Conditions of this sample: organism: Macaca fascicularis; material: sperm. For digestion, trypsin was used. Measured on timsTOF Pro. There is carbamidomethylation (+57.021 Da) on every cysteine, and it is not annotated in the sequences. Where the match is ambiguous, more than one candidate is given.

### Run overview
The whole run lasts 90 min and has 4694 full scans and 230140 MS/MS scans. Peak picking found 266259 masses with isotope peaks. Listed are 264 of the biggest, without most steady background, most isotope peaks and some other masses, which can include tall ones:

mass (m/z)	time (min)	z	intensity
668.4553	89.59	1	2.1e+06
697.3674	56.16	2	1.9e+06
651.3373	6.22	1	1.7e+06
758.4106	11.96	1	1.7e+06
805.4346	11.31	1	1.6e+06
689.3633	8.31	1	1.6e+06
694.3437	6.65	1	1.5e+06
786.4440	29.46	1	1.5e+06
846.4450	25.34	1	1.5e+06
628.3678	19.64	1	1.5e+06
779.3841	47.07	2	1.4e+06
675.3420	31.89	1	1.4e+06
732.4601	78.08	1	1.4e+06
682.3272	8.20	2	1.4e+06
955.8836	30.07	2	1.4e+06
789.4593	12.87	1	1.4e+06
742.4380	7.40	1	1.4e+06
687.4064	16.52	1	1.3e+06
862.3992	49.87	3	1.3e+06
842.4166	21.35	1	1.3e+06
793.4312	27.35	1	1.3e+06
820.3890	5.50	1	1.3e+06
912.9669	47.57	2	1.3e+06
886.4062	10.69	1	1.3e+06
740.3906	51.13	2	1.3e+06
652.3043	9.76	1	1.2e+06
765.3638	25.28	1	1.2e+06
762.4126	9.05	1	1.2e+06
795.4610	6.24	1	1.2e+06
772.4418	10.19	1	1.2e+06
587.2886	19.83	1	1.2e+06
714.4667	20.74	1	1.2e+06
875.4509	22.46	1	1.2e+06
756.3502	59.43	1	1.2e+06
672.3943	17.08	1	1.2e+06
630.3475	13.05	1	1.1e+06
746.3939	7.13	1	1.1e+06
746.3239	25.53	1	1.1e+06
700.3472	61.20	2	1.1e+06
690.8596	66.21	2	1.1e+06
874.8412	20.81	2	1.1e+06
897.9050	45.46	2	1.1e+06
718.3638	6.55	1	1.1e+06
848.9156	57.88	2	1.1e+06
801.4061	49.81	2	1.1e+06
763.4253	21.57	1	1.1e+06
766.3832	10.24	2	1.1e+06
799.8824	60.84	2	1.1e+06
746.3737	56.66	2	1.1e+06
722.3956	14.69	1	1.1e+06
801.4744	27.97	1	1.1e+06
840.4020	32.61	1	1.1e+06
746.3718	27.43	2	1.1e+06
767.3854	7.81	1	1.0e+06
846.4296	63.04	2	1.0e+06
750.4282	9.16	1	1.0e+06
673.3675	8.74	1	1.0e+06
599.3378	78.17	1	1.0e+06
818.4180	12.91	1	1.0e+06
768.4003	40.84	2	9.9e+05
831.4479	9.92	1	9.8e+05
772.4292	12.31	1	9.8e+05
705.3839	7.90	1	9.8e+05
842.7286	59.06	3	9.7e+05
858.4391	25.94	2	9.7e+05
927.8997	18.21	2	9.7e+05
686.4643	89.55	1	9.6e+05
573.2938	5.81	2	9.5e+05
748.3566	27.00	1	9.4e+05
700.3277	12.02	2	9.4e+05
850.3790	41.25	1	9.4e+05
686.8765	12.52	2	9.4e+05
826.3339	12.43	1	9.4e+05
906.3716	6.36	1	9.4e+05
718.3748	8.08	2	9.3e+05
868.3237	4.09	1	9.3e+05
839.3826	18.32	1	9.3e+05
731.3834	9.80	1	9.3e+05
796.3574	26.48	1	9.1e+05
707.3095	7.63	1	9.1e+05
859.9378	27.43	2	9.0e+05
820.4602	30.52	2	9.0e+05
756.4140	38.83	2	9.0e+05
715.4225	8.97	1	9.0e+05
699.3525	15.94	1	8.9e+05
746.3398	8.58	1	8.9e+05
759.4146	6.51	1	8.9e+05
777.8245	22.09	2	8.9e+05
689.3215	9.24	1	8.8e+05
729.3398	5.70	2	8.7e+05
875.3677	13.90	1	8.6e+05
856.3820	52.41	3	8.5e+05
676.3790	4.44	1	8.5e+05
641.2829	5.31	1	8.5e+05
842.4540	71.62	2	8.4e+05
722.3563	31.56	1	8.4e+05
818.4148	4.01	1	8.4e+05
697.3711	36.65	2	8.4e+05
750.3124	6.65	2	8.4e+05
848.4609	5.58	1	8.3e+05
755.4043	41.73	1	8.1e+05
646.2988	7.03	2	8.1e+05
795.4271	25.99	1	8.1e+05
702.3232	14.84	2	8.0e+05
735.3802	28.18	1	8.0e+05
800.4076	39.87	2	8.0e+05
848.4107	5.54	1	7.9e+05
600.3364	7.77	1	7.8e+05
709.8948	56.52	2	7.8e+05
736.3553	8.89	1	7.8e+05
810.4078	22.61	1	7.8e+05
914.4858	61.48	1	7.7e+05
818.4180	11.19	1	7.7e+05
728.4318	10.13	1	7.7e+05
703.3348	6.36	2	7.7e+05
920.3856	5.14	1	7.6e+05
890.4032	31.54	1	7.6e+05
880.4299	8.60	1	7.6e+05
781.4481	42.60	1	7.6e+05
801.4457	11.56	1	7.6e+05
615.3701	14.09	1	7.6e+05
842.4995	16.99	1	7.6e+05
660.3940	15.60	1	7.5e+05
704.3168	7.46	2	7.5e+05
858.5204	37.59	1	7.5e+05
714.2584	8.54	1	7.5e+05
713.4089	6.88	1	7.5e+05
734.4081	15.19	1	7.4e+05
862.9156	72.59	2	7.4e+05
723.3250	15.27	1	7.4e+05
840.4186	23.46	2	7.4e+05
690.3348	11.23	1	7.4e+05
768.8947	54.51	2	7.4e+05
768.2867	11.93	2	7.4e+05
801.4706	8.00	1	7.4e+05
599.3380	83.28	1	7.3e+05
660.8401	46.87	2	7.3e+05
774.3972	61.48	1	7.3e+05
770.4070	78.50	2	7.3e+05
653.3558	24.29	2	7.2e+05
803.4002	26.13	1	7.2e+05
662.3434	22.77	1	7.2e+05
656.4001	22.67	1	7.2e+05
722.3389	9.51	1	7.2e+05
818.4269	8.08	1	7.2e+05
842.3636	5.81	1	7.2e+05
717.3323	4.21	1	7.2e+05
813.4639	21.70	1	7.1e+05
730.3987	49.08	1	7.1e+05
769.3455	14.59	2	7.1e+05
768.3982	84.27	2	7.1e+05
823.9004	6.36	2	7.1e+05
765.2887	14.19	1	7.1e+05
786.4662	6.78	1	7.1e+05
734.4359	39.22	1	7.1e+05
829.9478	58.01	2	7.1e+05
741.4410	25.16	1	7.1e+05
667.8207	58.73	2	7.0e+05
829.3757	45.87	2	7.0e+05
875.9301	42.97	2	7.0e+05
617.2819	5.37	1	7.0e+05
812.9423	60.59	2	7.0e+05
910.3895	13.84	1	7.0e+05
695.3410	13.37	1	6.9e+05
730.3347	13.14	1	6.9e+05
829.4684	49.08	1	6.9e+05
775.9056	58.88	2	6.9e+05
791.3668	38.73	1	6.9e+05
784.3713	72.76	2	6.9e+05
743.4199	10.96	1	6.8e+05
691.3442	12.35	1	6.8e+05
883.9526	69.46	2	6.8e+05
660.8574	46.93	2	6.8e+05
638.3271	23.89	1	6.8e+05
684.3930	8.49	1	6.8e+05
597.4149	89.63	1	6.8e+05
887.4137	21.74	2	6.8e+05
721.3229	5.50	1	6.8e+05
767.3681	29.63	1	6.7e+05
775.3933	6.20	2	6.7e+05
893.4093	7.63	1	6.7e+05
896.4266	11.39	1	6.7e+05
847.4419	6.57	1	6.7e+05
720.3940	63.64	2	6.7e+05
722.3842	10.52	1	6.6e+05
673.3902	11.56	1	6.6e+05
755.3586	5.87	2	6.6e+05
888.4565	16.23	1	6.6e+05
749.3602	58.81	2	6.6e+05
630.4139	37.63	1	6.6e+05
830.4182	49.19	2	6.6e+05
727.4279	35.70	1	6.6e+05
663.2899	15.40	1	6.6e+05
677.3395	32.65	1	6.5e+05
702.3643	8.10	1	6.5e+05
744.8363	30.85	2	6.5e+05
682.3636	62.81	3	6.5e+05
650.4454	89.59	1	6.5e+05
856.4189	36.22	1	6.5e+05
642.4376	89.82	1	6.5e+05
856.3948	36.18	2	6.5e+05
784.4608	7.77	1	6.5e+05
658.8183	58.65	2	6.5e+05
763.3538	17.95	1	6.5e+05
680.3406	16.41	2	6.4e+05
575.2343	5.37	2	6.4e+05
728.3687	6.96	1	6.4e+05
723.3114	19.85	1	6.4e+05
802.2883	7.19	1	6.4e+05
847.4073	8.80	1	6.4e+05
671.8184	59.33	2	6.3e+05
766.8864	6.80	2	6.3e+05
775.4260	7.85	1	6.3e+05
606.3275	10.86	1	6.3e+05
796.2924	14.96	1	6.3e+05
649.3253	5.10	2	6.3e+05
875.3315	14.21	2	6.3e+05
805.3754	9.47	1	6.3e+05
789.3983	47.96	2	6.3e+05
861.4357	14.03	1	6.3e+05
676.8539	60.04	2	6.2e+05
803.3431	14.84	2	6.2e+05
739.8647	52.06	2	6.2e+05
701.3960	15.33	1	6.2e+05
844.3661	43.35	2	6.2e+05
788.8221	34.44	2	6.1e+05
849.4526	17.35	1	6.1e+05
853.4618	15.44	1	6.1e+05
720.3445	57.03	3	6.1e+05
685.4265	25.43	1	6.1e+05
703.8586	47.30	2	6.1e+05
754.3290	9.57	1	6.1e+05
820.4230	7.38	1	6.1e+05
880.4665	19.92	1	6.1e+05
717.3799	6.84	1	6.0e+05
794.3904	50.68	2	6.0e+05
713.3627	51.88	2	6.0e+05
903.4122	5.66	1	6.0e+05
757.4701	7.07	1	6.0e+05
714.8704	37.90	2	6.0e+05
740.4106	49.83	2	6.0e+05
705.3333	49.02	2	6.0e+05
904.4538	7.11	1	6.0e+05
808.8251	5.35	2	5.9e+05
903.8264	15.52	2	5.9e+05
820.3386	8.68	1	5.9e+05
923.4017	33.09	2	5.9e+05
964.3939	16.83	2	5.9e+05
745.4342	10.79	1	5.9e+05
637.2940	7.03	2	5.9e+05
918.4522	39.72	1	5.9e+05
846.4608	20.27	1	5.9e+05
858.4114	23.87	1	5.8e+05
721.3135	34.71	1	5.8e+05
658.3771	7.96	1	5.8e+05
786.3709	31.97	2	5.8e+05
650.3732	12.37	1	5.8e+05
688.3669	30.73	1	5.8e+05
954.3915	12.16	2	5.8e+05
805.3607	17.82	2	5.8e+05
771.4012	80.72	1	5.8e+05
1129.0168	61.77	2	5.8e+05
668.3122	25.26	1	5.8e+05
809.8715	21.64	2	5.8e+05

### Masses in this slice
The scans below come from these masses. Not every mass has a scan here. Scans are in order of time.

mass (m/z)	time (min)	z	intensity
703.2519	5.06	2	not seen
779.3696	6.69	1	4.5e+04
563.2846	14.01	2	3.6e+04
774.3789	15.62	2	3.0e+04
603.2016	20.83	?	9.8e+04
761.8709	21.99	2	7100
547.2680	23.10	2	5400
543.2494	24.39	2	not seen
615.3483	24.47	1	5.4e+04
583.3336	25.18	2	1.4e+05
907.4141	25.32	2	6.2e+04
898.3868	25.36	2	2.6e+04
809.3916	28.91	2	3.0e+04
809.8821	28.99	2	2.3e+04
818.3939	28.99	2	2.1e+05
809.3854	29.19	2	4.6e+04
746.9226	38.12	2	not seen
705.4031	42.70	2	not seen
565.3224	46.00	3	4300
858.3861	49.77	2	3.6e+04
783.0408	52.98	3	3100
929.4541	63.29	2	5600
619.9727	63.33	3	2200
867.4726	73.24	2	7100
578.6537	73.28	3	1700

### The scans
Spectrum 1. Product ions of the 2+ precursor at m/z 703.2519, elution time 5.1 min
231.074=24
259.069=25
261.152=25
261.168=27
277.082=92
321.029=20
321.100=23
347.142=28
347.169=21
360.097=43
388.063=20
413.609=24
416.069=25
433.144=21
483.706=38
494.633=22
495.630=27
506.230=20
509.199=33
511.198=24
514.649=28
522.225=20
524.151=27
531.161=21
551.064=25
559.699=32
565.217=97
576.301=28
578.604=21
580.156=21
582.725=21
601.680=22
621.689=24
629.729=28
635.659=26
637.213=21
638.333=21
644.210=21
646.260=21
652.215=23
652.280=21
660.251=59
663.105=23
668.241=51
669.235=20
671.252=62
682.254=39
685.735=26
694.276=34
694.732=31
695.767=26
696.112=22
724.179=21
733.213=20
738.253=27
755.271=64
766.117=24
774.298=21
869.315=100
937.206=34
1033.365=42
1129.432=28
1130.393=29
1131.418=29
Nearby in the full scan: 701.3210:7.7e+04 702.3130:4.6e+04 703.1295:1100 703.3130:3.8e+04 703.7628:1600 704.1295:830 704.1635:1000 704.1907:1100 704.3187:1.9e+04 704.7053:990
Call: M[Oxidation]EPYNSSCCNK
P(correct): 99%
Other contenders: none close
Peak identities: [(261.152, "y2 +NK"), (668.241, "y5 +SCC"), (755.271, "y6 +S"), (869.315, "y7 +N"), (1129.432, "y9 +PY"), (565.217, "y9(2+)"), (277.082, "b2 +M[Oxidation]E"), (738.253, "y6-NH3"), (259.069, "b2-H2O"), (671.252, "prec-CH4SO(2+)")]

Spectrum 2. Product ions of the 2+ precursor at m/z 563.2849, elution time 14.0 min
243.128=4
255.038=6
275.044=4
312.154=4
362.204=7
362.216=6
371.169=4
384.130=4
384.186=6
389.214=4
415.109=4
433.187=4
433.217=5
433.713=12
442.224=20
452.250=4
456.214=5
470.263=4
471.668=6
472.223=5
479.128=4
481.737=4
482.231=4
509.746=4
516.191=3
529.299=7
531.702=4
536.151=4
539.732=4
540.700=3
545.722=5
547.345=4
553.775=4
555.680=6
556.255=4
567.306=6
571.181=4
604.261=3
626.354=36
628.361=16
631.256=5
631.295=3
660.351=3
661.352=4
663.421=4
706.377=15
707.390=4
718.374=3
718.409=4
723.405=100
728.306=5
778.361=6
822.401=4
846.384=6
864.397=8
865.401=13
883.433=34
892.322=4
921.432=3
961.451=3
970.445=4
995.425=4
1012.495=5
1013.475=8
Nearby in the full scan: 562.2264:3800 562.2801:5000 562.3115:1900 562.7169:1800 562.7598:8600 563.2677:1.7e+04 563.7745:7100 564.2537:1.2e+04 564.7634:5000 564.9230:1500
Call: LECPPKPER
P(correct): 99%
Other contenders: none close
Peak identities: [(529.299, "y4"), (626.354, "y5 +P"), (723.405, "y6 +P"), (362.216, "y6(2+)"), (883.433, "y7 +C"), (442.224, "y7(2+)"), (1012.495, "y8 +E"), (243.128, "b2 +LE"), (822.401, "b7"), (384.186, "y3-NH3"), (706.377, "y6-NH3"), (433.217, "y7-H2O(2+)"), (433.713, "y7-NH3(2+)")]

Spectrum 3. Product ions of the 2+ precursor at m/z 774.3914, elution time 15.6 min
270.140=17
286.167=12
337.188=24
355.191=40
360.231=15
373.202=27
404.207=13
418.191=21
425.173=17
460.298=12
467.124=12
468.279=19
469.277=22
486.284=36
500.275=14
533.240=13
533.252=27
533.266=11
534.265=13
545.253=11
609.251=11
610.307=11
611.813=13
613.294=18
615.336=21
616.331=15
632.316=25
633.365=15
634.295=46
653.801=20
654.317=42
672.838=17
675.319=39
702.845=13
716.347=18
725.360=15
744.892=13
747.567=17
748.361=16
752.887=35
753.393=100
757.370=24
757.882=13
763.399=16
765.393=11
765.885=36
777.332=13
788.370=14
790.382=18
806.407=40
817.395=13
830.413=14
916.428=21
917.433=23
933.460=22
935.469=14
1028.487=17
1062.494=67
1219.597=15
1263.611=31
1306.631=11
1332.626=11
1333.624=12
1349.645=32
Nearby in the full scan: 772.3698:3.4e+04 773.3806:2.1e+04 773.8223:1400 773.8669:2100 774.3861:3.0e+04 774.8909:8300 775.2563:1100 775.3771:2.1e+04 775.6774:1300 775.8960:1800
Call: VVSSIEQK[Carbamyl]TEGAEK
P(correct): 90%
Other contenders: none close
Peak identities: [(404.207, "y4"), (533.252, "y5 +E"), (634.295, "y6 +T"), (933.460, "y8 +QK[Carbamyl]"), (1062.494, "y9 +E"), (1349.645, "y12 +SSI"), (675.319, "y12(2+)"), (286.167, "b3 +VVS"), (373.202, "b4 +S"), (486.284, "b5 +I"), (615.336, "b6 +E"), (788.370, "y7-NH3"), (916.428, "y8-NH3"), (1332.626, "y12-NH3"), (716.347, "y13-NH3(2+)"), (355.191, "b4-H2O"), (468.279, "b5-H2O"), (725.360, "b7-H2O"), (765.393, "prec-H2O(2+)"), (765.885, "prec-NH3(2+)"), (917.433, "y8-NH3 isotope"), (1333.624, "y12-NH3 isotope")]

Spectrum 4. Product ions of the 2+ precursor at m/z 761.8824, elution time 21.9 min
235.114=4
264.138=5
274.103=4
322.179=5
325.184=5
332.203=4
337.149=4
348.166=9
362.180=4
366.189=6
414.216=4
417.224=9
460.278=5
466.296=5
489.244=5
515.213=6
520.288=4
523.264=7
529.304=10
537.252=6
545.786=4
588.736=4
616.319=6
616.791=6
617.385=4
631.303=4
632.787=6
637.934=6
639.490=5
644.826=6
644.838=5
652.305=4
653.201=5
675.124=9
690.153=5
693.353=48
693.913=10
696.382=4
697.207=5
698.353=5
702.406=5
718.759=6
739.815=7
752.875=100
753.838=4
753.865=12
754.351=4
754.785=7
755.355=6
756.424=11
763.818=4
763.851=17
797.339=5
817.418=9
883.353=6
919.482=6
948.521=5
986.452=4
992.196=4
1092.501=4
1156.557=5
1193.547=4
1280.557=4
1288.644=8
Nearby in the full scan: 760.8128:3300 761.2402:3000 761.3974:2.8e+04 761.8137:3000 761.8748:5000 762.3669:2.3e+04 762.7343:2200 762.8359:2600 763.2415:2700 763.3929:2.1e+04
Call: HPGPNTYNILPGSR
P(correct): 90%
Other contenders: none close
Peak identities: [(529.304, "y5"), (756.424, "y7 +NI"), (919.482, "y8 +Y"), (616.319, "y11(2+) +PNT"), (1288.644, "y12 +G"), (644.838, "y12(2+)"), (693.353, "y13(2+) +P"), (235.114, "b2 +HP"), (631.303, "b12(2+)"), (264.138, "a3"), (752.875, "prec-H2O(2+)")]

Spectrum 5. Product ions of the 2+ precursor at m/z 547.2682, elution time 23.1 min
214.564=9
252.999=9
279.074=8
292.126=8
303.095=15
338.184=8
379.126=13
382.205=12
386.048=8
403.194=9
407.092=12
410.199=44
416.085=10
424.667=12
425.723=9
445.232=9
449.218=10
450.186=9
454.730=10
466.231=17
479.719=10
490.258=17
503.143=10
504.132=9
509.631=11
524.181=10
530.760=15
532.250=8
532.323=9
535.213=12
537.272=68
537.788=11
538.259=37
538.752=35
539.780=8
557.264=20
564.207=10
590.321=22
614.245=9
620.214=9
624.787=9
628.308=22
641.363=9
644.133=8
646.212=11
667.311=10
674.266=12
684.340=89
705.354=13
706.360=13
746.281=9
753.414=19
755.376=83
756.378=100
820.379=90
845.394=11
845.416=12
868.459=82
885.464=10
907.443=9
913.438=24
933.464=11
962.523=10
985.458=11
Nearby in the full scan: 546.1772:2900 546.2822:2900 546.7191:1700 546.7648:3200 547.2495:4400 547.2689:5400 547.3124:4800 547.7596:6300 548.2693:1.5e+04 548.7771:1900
Call: QD[Dehydrated]IAFAYQR
P(correct): 90%
Other contenders: none close
Peak identities: [(466.231, "y3 +YQR"), (537.272, "y4 +A"), (684.340, "y5 +F"), (755.376, "y6 +A"), (868.459, "y7 +I"), (410.199, "b4"), (557.264, "b5 +F"), (628.308, "b6 +A"), (667.311, "y5-NH3"), (382.205, "a4"), (538.259, "prec-H2O(2+)"), (538.752, "prec-NH3(2+)")]

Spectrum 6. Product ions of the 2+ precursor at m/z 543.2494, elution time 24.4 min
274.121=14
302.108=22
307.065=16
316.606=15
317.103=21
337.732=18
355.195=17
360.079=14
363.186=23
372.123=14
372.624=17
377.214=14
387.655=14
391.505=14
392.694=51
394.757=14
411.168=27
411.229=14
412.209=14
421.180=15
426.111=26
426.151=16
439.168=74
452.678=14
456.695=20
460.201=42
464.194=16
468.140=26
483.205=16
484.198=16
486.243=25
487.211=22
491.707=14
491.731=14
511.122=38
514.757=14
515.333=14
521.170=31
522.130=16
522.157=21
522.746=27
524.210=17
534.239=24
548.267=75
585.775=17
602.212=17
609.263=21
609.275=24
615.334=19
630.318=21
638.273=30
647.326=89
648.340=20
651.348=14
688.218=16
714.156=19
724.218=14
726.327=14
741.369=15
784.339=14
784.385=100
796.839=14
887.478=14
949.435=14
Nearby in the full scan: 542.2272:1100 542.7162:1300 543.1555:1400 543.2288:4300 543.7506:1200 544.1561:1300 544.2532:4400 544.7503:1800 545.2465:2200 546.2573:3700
Call: DWHVANTDK
P(correct): 95%
Other contenders: none close
Peak identities: [(363.186, "y3 +TDK"), (548.267, "y5 +AN"), (647.326, "y6 +V"), (784.385, "y7 +H"), (392.694, "y7(2+)"), (302.108, "b2 +DW"), (439.168, "b3 +H"), (609.275, "b5 +VA"), (460.201, "y4-NH3"), (630.318, "y6-NH3"), (274.121, "a2"), (411.168, "a3"), (534.239, "prec-H2O(2+)")]

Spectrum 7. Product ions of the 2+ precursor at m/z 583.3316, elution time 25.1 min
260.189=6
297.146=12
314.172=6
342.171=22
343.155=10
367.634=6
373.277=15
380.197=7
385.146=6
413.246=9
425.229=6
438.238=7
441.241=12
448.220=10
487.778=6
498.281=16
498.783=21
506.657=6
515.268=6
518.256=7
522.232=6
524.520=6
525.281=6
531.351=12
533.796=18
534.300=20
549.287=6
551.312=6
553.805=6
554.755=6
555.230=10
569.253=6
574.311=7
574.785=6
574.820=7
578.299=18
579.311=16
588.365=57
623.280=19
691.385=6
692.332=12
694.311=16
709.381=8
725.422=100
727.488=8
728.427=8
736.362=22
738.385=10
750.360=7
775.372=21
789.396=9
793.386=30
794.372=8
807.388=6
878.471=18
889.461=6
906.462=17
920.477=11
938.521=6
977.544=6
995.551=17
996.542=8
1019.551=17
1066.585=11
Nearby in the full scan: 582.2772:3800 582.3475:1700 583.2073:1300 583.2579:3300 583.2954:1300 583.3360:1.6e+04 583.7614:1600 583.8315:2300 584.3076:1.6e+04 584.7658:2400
Call: VAGNVHGGTILK
P(correct): 99%
Other contenders: none close
Peak identities: [(373.277, "y3 +ILK"), (531.351, "y5 +GT"), (588.365, "y6 +G"), (725.422, "y7 +H"), (938.521, "y9 +NV"), (995.551, "y10 +G"), (498.281, "y10(2+)"), (1066.585, "y11 +A"), (533.796, "y11(2+)"), (342.171, "b4"), (441.241, "b5 +V"), (578.299, "b6 +H"), (692.332, "b8 +GG"), (793.386, "b9 +T"), (906.462, "b10 +I"), (1019.551, "b11 +L"), (977.544, "y10-H2O"), (525.281, "y11-NH3(2+)"), (775.372, "b9-H2O"), (413.246, "a5"), (878.471, "a10"), (574.820, "prec-NH3(2+)"), (534.300, "y11(2+) isotope")]

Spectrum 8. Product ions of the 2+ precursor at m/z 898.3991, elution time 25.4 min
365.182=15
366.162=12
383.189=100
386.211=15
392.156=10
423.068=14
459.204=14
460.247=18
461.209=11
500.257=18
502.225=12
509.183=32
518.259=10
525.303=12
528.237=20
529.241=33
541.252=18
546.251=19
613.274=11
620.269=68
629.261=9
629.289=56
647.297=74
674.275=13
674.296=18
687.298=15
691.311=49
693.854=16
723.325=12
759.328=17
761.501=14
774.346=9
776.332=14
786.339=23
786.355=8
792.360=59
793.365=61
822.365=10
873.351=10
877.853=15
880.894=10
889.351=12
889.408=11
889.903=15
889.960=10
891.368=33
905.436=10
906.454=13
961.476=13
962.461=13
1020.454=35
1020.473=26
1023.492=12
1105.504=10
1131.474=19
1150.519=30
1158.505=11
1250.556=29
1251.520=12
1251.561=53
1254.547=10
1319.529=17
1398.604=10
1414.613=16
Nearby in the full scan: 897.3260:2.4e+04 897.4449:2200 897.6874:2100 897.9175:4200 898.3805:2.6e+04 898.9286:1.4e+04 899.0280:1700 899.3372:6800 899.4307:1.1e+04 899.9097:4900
Call: [Gln->pyro-Glu]-QLGTYTEDITACGQQK
P(correct): 99%
Other contenders: none close
Peak identities: [(460.247, "y4"), (620.269, "y5 +C"), (691.311, "y6 +A"), (792.360, "y7 +T"), (905.436, "y8 +I"), (1020.473, "y9 +D"), (1250.556, "y11 +TE"), (786.355, "y14(2+) +GTY"), (383.189, "b4"), (546.251, "b5 +Y"), (647.297, "b6 +T"), (776.332, "b7 +E"), (891.368, "b8 +D"), (1105.504, "b10 +IT"), (674.296, "y6-NH3"), (774.346, "y7-H2O"), (502.225, "y9-NH3(2+)"), (365.182, "b4-H2O"), (366.162, "b4-NH3"), (528.237, "b5-H2O"), (629.289, "b6-H2O"), (873.351, "b8-H2O"), (1158.505, "b11-H2O"), (1319.529, "b12-NH3"), (518.259, "a5"), (889.408, "prec-H2O(2+)"), (889.903, "prec-NH3(2+)"), (459.204, "int(TEDI)"), (509.183, "int(YTED)")]

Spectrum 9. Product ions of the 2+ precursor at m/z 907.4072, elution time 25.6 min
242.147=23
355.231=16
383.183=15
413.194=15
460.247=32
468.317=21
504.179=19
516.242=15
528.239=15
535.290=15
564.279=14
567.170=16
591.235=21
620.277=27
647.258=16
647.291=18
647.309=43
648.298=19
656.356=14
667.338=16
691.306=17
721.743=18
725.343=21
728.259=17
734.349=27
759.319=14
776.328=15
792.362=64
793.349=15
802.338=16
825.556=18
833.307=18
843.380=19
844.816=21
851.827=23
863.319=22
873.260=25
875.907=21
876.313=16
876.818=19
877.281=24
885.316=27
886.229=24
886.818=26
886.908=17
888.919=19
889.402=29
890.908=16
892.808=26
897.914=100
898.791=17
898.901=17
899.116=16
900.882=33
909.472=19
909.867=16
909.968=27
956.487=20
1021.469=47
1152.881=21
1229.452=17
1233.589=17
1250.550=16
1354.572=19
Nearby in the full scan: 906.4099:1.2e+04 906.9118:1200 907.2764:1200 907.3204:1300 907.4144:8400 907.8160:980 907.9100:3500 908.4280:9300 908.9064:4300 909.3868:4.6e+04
Compared with scan 8, the neutral mass is about 18.02 Da heavier. Shared peaks include that scan's y4, y5, y6, y7 and y11.
Call: Q[Deamidated]LGTYTEDITACGQQK
P(correct): 55%
Other contenders: QLGTYTEDITACGQQK as its M+1 isotope (15%)
Deamidation and a 13C precursor both add about 1 Da.
Peak identities, assuming the first: [(460.247, "y4"), (620.277, "y5 +C"), (691.306, "y6 +A"), (792.362, "y7 +T"), (1250.550, "y11"), (1354.572, "b12"), (383.183, "b4-H2O"), (647.291, "b6-H2O"), (776.328, "b7-H2O"), (898.901, "prec-NH3(2+)")]

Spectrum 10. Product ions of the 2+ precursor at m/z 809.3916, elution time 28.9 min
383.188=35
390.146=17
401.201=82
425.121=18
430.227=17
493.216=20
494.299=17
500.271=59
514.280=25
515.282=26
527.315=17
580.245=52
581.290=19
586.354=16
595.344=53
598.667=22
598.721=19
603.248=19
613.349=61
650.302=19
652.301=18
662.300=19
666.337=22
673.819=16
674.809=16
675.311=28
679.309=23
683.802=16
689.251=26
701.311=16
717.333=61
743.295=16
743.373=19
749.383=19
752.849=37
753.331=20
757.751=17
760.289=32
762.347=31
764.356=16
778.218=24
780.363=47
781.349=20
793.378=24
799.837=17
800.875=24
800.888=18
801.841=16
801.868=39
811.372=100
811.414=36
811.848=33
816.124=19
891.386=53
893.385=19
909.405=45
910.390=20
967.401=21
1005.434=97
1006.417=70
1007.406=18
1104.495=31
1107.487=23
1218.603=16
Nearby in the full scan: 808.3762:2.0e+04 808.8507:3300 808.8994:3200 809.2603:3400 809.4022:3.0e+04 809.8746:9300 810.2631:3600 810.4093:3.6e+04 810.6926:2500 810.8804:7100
Call: IASELVNE[Dehydrated]TVSACSR
P(correct): 60%
Other contenders: IASELVNET[Dehydrated]VSACSR (25%)
Too few site-determining ions to place the modification firmly.
Peak identities, assuming the first: [(493.216, "y4"), (580.245, "y5 +S"), (679.309, "y6 +V"), (780.363, "y7 +T"), (891.386, "y8 +E[Dehydrated]"), (1005.434, "y9 +N"), (1104.495, "y10 +V"), (673.819, "y12(2+) +EL"), (717.333, "y13(2+) +S"), (752.849, "y14(2+) +A"), (401.201, "b4"), (514.280, "b5 +L"), (613.349, "b6 +V"), (662.300, "y6-NH3"), (762.347, "y7-H2O"), (383.188, "b4-H2O"), (595.344, "b6-H2O"), (800.888, "prec-NH3(2+)")]

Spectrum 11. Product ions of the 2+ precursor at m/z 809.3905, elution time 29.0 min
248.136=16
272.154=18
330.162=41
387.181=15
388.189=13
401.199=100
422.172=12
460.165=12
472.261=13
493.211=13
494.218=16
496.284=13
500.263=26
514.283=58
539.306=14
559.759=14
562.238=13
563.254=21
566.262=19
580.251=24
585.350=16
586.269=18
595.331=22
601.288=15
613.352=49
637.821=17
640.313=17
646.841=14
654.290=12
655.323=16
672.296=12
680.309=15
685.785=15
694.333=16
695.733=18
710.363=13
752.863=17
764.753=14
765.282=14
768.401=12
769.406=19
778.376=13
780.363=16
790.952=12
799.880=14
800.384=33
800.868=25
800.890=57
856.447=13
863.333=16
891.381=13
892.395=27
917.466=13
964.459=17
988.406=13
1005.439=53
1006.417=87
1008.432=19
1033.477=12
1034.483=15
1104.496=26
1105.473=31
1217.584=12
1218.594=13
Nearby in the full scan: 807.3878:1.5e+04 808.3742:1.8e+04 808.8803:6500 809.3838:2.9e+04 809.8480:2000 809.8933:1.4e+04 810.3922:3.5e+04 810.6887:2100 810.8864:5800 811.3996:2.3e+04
Call: IASELVNE[Dehydrated]TVSACSR
P(correct): 75%
Other contenders: IASELVNET[Dehydrated]VSACSR (5%); IASELVNETVS[Dehydrated]ACSR (5%)
Too few site-determining ions to place the modification firmly.
Peak identities, assuming the first: [(422.172, "y3 +CSR"), (493.211, "y4 +A"), (580.251, "y5 +S"), (780.363, "y7 +TV"), (891.381, "y8 +E[Dehydrated]"), (1005.439, "y9 +N"), (1104.496, "y10 +V"), (1217.584, "y11 +L"), (752.863, "y14(2+) +ASE"), (272.154, "b3 +IAS"), (401.199, "b4 +E"), (514.283, "b5 +L"), (613.352, "b6 +V"), (562.238, "y5-H2O"), (988.406, "y9-NH3"), (494.218, "y9-H2O(2+)"), (496.284, "b5-H2O"), (595.331, "b6-H2O"), (710.363, "b7-NH3"), (800.384, "prec-H2O(2+)"), (800.890, "prec-NH3(2+)"), (330.162, "int(SEL)"), (1218.594, "y11 isotope")]

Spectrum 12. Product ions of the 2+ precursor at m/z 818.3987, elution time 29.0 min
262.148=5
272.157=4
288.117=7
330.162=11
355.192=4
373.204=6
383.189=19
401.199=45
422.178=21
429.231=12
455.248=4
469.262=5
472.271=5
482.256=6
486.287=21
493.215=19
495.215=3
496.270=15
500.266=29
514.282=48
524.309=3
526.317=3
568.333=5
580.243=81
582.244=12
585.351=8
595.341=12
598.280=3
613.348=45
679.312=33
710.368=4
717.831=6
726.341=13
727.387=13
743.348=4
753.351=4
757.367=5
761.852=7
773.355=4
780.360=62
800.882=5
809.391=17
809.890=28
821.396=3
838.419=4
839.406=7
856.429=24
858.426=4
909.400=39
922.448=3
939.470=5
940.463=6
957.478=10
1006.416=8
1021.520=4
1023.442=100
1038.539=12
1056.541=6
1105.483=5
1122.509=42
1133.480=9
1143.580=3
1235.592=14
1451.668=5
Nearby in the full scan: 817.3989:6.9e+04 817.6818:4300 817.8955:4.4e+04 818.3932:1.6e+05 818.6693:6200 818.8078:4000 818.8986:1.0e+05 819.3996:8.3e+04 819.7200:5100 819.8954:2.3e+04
Call: IASELVNETVSACSR
P(correct): 99%
Other contenders: none close
Peak identities: [(262.148, "y2 +SR"), (422.178, "y3 +C"), (493.215, "y4 +A"), (580.243, "y5 +S"), (679.312, "y6 +V"), (780.360, "y7 +T"), (909.400, "y8 +E"), (1023.442, "y9 +N"), (1122.509, "y10 +V"), (1235.592, "y11 +L"), (1451.668, "y13 +SE"), (726.341, "y13(2+)"), (761.852, "y14(2+) +A"), (272.157, "b3 +IAS"), (401.199, "b4 +E"), (514.282, "b5 +L"), (613.348, "b6 +V"), (727.387, "b7 +N"), (856.429, "b8 +E"), (957.478, "b9 +T"), (1056.541, "b10 +V"), (1143.580, "b11 +S"), (1006.416, "y9-NH3"), (1105.483, "y10-NH3"), (717.831, "y13-NH3(2+)"), (383.189, "b4-H2O"), (496.270, "b5-H2O"), (595.341, "b6-H2O"), (710.368, "b7-NH3"), (838.419, "b8-H2O"), (839.406, "b8-NH3"), (939.470, "b9-H2O"), (940.463, "b9-NH3"), (1038.539, "b10-H2O"), (373.204, "a4"), (486.287, "a5"), (585.351, "a6"), (809.391, "prec-H2O(2+)"), (809.890, "prec-NH3(2+)"), (288.117, "int(ASE)"), (330.162, "int(SEL)"), (429.231, "int(SELV)")]

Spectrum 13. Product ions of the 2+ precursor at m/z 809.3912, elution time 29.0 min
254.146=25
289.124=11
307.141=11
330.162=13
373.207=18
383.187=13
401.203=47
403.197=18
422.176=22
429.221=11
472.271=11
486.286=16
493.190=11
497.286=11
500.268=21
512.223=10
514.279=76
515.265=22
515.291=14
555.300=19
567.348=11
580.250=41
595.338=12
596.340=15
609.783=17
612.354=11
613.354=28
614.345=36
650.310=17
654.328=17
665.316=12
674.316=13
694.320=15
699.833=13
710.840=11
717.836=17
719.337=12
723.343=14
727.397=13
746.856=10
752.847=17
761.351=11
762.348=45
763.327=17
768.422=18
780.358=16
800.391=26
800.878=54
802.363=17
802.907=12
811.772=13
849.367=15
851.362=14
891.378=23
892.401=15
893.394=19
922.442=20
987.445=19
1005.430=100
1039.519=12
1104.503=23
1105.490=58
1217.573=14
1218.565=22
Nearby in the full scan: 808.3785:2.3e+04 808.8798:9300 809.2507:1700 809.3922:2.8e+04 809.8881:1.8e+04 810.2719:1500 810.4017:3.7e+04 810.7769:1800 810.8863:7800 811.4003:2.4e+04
Against scan 12, the neutral mass is about 18.01 Da lighter. Recurring here: that scan's b4, b5, b6, b7, y3 and y5. Moved by the same mass: that scan's y7 to 762.348, y8 to 891.378, y9 to 1005.430, y10 to 1104.503, y11 to 1217.573.
Call: IASELVNET[Dehydrated]VSACSR
P(correct): 75%
Other contenders: IASELVNE[Dehydrated]TVSACSR (15%)
Too few site-determining ions to place the modification firmly.
Peak identities, assuming the first: [(422.176, "y3 +CSR"), (580.250, "y5 +SA"), (762.348, "y7 +T[Dehydrated]V"), (891.378, "y8 +E"), (1005.430, "y9 +N"), (1104.503, "y10 +V"), (1217.573, "y11 +L"), (752.847, "y14(2+) +ASE"), (401.203, "b4"), (514.279, "b5 +L"), (613.354, "b6 +V"), (727.397, "b7 +N"), (987.445, "y9-H2O"), (665.316, "y12-NH3(2+)"), (254.146, "b3-H2O"), (383.187, "b4-H2O"), (595.338, "b6-H2O"), (922.442, "b9-NH3"), (373.207, "a4"), (486.286, "a5"), (800.391, "prec-H2O(2+)"), (800.878, "prec-NH3(2+)"), (330.162, "int(SEL)")]

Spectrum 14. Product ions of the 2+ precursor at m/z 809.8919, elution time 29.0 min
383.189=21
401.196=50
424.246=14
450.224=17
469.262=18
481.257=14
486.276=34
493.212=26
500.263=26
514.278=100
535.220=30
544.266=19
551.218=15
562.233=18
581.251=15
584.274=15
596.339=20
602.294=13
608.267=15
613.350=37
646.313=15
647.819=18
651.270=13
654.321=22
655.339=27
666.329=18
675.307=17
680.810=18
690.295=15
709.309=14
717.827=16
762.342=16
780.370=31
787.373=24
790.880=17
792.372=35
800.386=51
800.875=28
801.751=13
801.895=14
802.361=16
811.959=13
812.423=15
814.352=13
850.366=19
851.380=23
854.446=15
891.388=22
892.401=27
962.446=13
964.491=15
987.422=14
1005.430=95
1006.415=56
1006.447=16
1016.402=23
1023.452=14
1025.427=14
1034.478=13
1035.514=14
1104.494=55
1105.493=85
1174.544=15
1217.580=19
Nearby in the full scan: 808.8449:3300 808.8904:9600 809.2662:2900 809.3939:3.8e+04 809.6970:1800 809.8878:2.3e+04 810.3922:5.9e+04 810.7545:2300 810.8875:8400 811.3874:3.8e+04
Call: IASELVN[Ammonia-loss]ETVSACSR
P(correct): 40%
Other contenders: none close
Peak identities: [(493.212, "y4"), (780.370, "y7 +TVS"), (1006.415, "y9 +N[Ammonia-loss]E"), (1105.493, "y10 +V"), (717.827, "y13(2+) +SEL"), (401.196, "b4"), (514.278, "b5 +L"), (613.350, "b6 +V"), (562.233, "y5-H2O"), (762.342, "y7-H2O"), (891.388, "y8-H2O"), (709.309, "y13-NH3(2+)"), (383.189, "b4-H2O"), (800.875, "prec-H2O(2+)")]

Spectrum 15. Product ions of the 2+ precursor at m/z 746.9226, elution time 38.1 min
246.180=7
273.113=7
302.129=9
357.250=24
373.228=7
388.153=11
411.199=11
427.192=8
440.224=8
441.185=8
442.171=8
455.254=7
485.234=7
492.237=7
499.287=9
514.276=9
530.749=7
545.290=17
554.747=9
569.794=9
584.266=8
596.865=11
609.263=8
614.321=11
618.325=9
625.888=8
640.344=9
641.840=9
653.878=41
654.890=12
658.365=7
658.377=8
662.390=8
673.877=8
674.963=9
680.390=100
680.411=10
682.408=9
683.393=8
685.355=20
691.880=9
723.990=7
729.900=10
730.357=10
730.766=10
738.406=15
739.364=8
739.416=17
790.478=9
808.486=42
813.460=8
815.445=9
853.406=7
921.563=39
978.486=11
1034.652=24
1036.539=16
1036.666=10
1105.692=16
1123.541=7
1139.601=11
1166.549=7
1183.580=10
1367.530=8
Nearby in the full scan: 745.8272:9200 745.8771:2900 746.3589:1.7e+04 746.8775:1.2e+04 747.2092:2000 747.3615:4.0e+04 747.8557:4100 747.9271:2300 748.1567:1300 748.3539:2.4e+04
Call: WGGSALLKPPEPIK
P(correct): 99%
Other contenders: none close
Peak identities: [(357.250, "y3 +PIK"), (680.390, "y6 +PPE"), (808.486, "y7 +K"), (921.563, "y8 +L"), (1034.652, "y9 +L"), (1105.692, "y10 +A"), (596.865, "y11(2+) +S"), (653.878, "y13(2+) +GG"), (388.153, "b4"), (685.355, "b7 +ALL"), (813.460, "b8 +K"), (673.877, "b13(2+)"), (662.390, "y6-H2O"), (790.478, "y7-H2O"), (441.185, "b5-H2O"), (738.406, "prec-NH3(2+)")]

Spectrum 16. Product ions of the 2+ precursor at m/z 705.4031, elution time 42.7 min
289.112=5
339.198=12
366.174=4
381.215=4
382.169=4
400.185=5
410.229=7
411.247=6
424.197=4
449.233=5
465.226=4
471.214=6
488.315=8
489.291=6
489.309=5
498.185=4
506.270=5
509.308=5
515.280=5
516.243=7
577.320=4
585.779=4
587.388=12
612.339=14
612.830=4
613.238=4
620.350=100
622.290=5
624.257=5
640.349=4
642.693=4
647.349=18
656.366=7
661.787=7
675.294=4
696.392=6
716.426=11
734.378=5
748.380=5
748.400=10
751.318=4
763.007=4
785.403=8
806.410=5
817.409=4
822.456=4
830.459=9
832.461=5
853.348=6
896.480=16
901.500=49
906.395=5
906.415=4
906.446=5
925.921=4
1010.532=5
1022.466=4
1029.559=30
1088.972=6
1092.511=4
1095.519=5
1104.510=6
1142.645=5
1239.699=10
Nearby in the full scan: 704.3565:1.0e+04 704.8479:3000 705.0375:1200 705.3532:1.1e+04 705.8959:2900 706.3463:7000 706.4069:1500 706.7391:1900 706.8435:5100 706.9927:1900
Call: VAPLQANEVSILR
P(correct): 99%
Other contenders: none close
Peak identities: [(488.315, "y4"), (587.388, "y5 +V"), (716.426, "y6 +E"), (830.459, "y7 +N"), (901.500, "y8 +A"), (1029.559, "y9 +Q"), (515.280, "y9(2+)"), (1142.645, "y10 +L"), (1239.699, "y11 +P"), (620.350, "y11(2+)"), (509.308, "b5"), (506.270, "y9-H2O(2+)"), (647.349, "y12-NH3(2+)"), (806.410, "b8-NH3"), (696.392, "prec-H2O(2+)"), (339.198, "int(PLQ)")]

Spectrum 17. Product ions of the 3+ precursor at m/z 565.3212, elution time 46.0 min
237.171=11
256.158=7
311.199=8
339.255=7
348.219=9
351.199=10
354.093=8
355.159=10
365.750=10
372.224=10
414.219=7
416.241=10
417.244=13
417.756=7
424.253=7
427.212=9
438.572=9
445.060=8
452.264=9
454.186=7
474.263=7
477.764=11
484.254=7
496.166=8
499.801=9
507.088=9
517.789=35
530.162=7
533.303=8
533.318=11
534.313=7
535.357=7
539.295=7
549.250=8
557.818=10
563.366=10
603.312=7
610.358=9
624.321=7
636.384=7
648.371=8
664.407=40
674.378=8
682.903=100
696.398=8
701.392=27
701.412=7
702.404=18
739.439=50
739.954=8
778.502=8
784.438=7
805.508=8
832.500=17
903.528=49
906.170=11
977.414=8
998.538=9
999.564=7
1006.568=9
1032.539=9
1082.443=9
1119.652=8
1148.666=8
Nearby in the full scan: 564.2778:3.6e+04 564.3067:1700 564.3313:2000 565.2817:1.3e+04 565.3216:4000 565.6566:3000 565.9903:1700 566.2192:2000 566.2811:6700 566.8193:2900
Call: SELPIRPVTPAAMLAK
P(correct): 90%
Other contenders: none close
Peak identities: [(533.303, "y5"), (701.392, "y7 +PA"), (351.199, "y7(2+)"), (682.903, "y13(2+)"), (739.439, "y14(2+) +L"), (427.212, "b4"), (696.398, "b6 +IR"), (784.438, "y8-H2O"), (674.378, "y13-NH3(2+)"), (484.254, "int(PAAML)"), (664.407, "int(PIRPVT)")]

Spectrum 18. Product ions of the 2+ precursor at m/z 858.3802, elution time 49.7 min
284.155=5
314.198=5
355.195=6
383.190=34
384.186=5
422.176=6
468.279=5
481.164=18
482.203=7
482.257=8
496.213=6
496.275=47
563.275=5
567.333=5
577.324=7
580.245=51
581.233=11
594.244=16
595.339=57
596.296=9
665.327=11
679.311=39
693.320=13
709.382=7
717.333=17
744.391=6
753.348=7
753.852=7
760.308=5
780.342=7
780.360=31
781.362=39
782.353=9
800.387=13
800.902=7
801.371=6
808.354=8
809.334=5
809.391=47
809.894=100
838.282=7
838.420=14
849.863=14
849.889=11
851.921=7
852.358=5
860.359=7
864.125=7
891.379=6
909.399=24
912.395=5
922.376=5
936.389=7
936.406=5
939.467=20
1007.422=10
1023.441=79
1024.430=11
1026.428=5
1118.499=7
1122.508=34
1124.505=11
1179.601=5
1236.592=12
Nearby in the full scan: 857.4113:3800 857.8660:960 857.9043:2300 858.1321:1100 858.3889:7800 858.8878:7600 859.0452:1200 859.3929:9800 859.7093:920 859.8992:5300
Compared with scan 12, this peptide measures about 79.96 Da heavier. Shared peaks include that scan's y3, y5, y6, y7, y8, y9 and y10. Shifted by that mass: that scan's b4 to 481.164, b5 to 594.244, b6 to 693.320, b8 to 936.389.
Call: IAS[Phospho]ELVNETVSACSR
P(correct): 95%
Other contenders: none close
Peak identities: [(422.176, "y3 +CSR"), (580.245, "y5 +SA"), (679.311, "y6 +V"), (780.360, "y7 +T"), (909.399, "y8 +E"), (1023.441, "y9 +N"), (1122.508, "y10 +V"), (481.164, "b4"), (594.244, "b5 +L"), (693.320, "b6 +V"), (936.389, "b8 +NE"), (717.333, "y13-H3PO4(2+)"), (383.190, "b4-H3PO4"), (496.275, "b5-H3PO4"), (595.339, "b6-H3PO4"), (709.382, "b7-H3PO4"), (838.420, "b8-H3PO4"), (939.467, "b9-H3PO4"), (1118.499, "b10-H2O"), (809.391, "prec-H3PO4(2+)"), (849.863, "prec-NH3(2+)")]

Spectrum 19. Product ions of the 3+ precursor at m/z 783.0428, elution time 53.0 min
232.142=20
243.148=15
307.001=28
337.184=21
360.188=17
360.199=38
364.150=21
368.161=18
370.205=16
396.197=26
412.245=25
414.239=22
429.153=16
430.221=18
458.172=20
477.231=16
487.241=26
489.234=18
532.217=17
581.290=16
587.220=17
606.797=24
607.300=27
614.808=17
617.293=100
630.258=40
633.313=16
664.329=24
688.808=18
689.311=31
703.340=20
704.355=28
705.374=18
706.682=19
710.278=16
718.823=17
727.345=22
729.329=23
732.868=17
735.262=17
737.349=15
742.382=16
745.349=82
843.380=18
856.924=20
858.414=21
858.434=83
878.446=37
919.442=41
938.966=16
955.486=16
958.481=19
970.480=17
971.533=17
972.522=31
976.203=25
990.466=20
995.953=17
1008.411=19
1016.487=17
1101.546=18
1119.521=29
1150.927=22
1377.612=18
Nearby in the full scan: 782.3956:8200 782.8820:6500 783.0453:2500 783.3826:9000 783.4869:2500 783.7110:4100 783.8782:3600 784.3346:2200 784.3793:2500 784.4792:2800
Call: QVLYEASQAEQELLQQEQGR
P(correct): 99%
Other contenders: none close
Peak identities: [(232.142, "y2 +GR"), (360.199, "y3 +Q"), (489.234, "y4 +E"), (617.293, "y5 +Q"), (745.349, "y6 +Q"), (858.434, "y7 +L"), (971.533, "y8 +L"), (614.808, "y10(2+) +QE"), (633.313, "b5"), (704.355, "b6 +A"), (919.442, "b8 +SQ"), (990.466, "b9 +A"), (1119.521, "b10 +E"), (727.345, "y6-H2O"), (1101.546, "y19-NH3(2+)"), (487.241, "b4-NH3"), (370.205, "int(LQQ)"), (477.231, "int(LYEA)")]

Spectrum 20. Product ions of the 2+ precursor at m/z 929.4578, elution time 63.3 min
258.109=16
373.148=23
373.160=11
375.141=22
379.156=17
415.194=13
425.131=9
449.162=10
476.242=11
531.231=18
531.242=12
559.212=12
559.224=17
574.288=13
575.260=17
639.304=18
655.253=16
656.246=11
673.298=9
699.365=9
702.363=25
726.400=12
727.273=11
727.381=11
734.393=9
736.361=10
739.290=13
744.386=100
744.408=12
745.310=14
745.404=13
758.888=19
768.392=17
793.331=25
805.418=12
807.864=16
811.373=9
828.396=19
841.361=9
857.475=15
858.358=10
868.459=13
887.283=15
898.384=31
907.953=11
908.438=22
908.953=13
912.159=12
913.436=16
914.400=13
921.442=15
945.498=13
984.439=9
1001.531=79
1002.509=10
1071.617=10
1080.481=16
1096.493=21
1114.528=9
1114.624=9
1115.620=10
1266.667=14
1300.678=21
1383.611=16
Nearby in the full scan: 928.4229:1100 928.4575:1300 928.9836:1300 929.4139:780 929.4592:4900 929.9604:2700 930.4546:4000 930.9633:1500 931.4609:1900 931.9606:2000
Call: WDAWNALGSLPK[Carbamyl]ETAR
P(correct): 90%
Other contenders: none close
Peak identities: [(476.242, "y4"), (744.408, "y6 +PK[Carbamyl]"), (857.475, "y7 +L"), (1001.531, "y9 +GS"), (1114.624, "y10 +L"), (373.148, "b3 +WDA"), (559.224, "b4 +W"), (914.400, "b8"), (1114.528, "b10 +SL"), (726.400, "y6-H2O"), (727.381, "y6-NH3"), (734.393, "y13-H2O(2+)"), (655.253, "b5-H2O"), (656.246, "b5-NH3"), (727.273, "b6-NH3"), (984.439, "b9-NH3"), (1096.493, "b10-H2O"), (531.231, "a4"), (1115.620, "y10 isotope")]

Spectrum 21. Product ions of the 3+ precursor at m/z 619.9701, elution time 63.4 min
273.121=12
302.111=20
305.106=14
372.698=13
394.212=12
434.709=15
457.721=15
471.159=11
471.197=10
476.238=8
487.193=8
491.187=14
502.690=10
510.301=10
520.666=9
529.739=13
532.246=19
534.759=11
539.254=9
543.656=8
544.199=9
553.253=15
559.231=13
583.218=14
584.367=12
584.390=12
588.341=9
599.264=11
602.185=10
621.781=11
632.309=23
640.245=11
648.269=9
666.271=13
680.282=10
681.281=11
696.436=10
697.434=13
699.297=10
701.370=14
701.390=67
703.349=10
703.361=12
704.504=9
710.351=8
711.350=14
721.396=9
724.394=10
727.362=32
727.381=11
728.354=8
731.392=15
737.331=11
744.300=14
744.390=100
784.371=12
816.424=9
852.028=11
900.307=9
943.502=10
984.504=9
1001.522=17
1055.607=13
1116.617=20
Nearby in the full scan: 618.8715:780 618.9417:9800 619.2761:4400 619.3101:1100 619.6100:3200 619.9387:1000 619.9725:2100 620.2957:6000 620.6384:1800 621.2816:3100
Call: WDAWNALGSLPK[Carbamyl]ETAR
P(correct): 40%
Other contenders: none close
Peak identities: [(476.238, "y4"), (744.390, "y6 +PK[Carbamyl]"), (372.698, "y6(2+)"), (1001.522, "y9 +GSL"), (302.111, "b2 +WD"), (744.300, "b6"), (727.362, "y6-NH3"), (984.504, "y9-NH3")]

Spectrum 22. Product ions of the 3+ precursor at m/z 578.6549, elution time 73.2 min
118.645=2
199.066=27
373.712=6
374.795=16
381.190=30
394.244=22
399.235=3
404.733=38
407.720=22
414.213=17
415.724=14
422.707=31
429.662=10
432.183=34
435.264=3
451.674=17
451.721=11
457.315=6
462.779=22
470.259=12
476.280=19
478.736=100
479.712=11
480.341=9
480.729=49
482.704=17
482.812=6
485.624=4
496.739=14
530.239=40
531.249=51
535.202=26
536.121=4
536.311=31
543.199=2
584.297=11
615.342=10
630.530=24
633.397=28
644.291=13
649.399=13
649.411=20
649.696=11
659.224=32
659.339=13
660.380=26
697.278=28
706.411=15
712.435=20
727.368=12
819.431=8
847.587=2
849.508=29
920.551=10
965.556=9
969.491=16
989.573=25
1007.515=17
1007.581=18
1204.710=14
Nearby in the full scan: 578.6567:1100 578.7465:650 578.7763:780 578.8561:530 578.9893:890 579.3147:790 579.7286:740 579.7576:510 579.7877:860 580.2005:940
Call: MVTGAAPVSATVLTFLR
P(correct): 85%
Other contenders: none close
Peak identities: [(435.264, "y3 +FLR"), (536.311, "y4 +T"), (649.399, "y5 +L"), (849.508, "y7 +TV"), (920.551, "y8 +A"), (1007.581, "y9 +S"), (531.249, "b6"), (727.368, "b8 +PV"), (989.573, "y9-H2O")]

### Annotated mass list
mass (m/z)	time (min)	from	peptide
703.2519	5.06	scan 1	M[Oxidation]EPYNSSCCNK
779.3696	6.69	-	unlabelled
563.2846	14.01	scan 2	LECPPKPER
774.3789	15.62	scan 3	VVSSIEQK[Carbamyl]TEGAEK
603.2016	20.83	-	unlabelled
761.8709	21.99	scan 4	HPGPNTYNILPGSR
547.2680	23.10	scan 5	QD[Dehydrated]IAFAYQR
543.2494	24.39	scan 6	DWHVANTDK
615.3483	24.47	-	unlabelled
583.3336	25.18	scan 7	VAGNVHGGTILK
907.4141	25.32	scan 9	Q[Deamidated]LGTYTEDITACGQQK (uncertain)
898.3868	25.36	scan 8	[Gln->pyro-Glu]-QLGTYTEDITACGQQK
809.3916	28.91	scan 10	IASELVNE[Dehydrated]TVSACSR (site uncertain)
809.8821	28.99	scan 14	IASELVN[Ammonia-loss]ETVSACSR (only a guess)
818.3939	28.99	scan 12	IASELVNETVSACSR
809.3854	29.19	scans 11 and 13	IASELVNE[Dehydrated]TVSACSR (site uncertain)
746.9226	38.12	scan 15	WGGSALLKPPEPIK
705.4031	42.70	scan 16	VAPLQANEVSILR
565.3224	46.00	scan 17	SELPIRPVTPAAMLAK
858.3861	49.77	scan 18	IAS[Phospho]ELVNETVSACSR
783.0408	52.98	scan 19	QVLYEASQAEQELLQQEQGR
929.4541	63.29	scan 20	WDAWNALGSLPK[Carbamyl]ETAR
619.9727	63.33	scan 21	WDAWNALGSLPK[Carbamyl]ETAR (only a guess)
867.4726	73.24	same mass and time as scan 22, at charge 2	MVTGAAPVSATVLTFLR
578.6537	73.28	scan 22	MVTGAAPVSATVLTFLR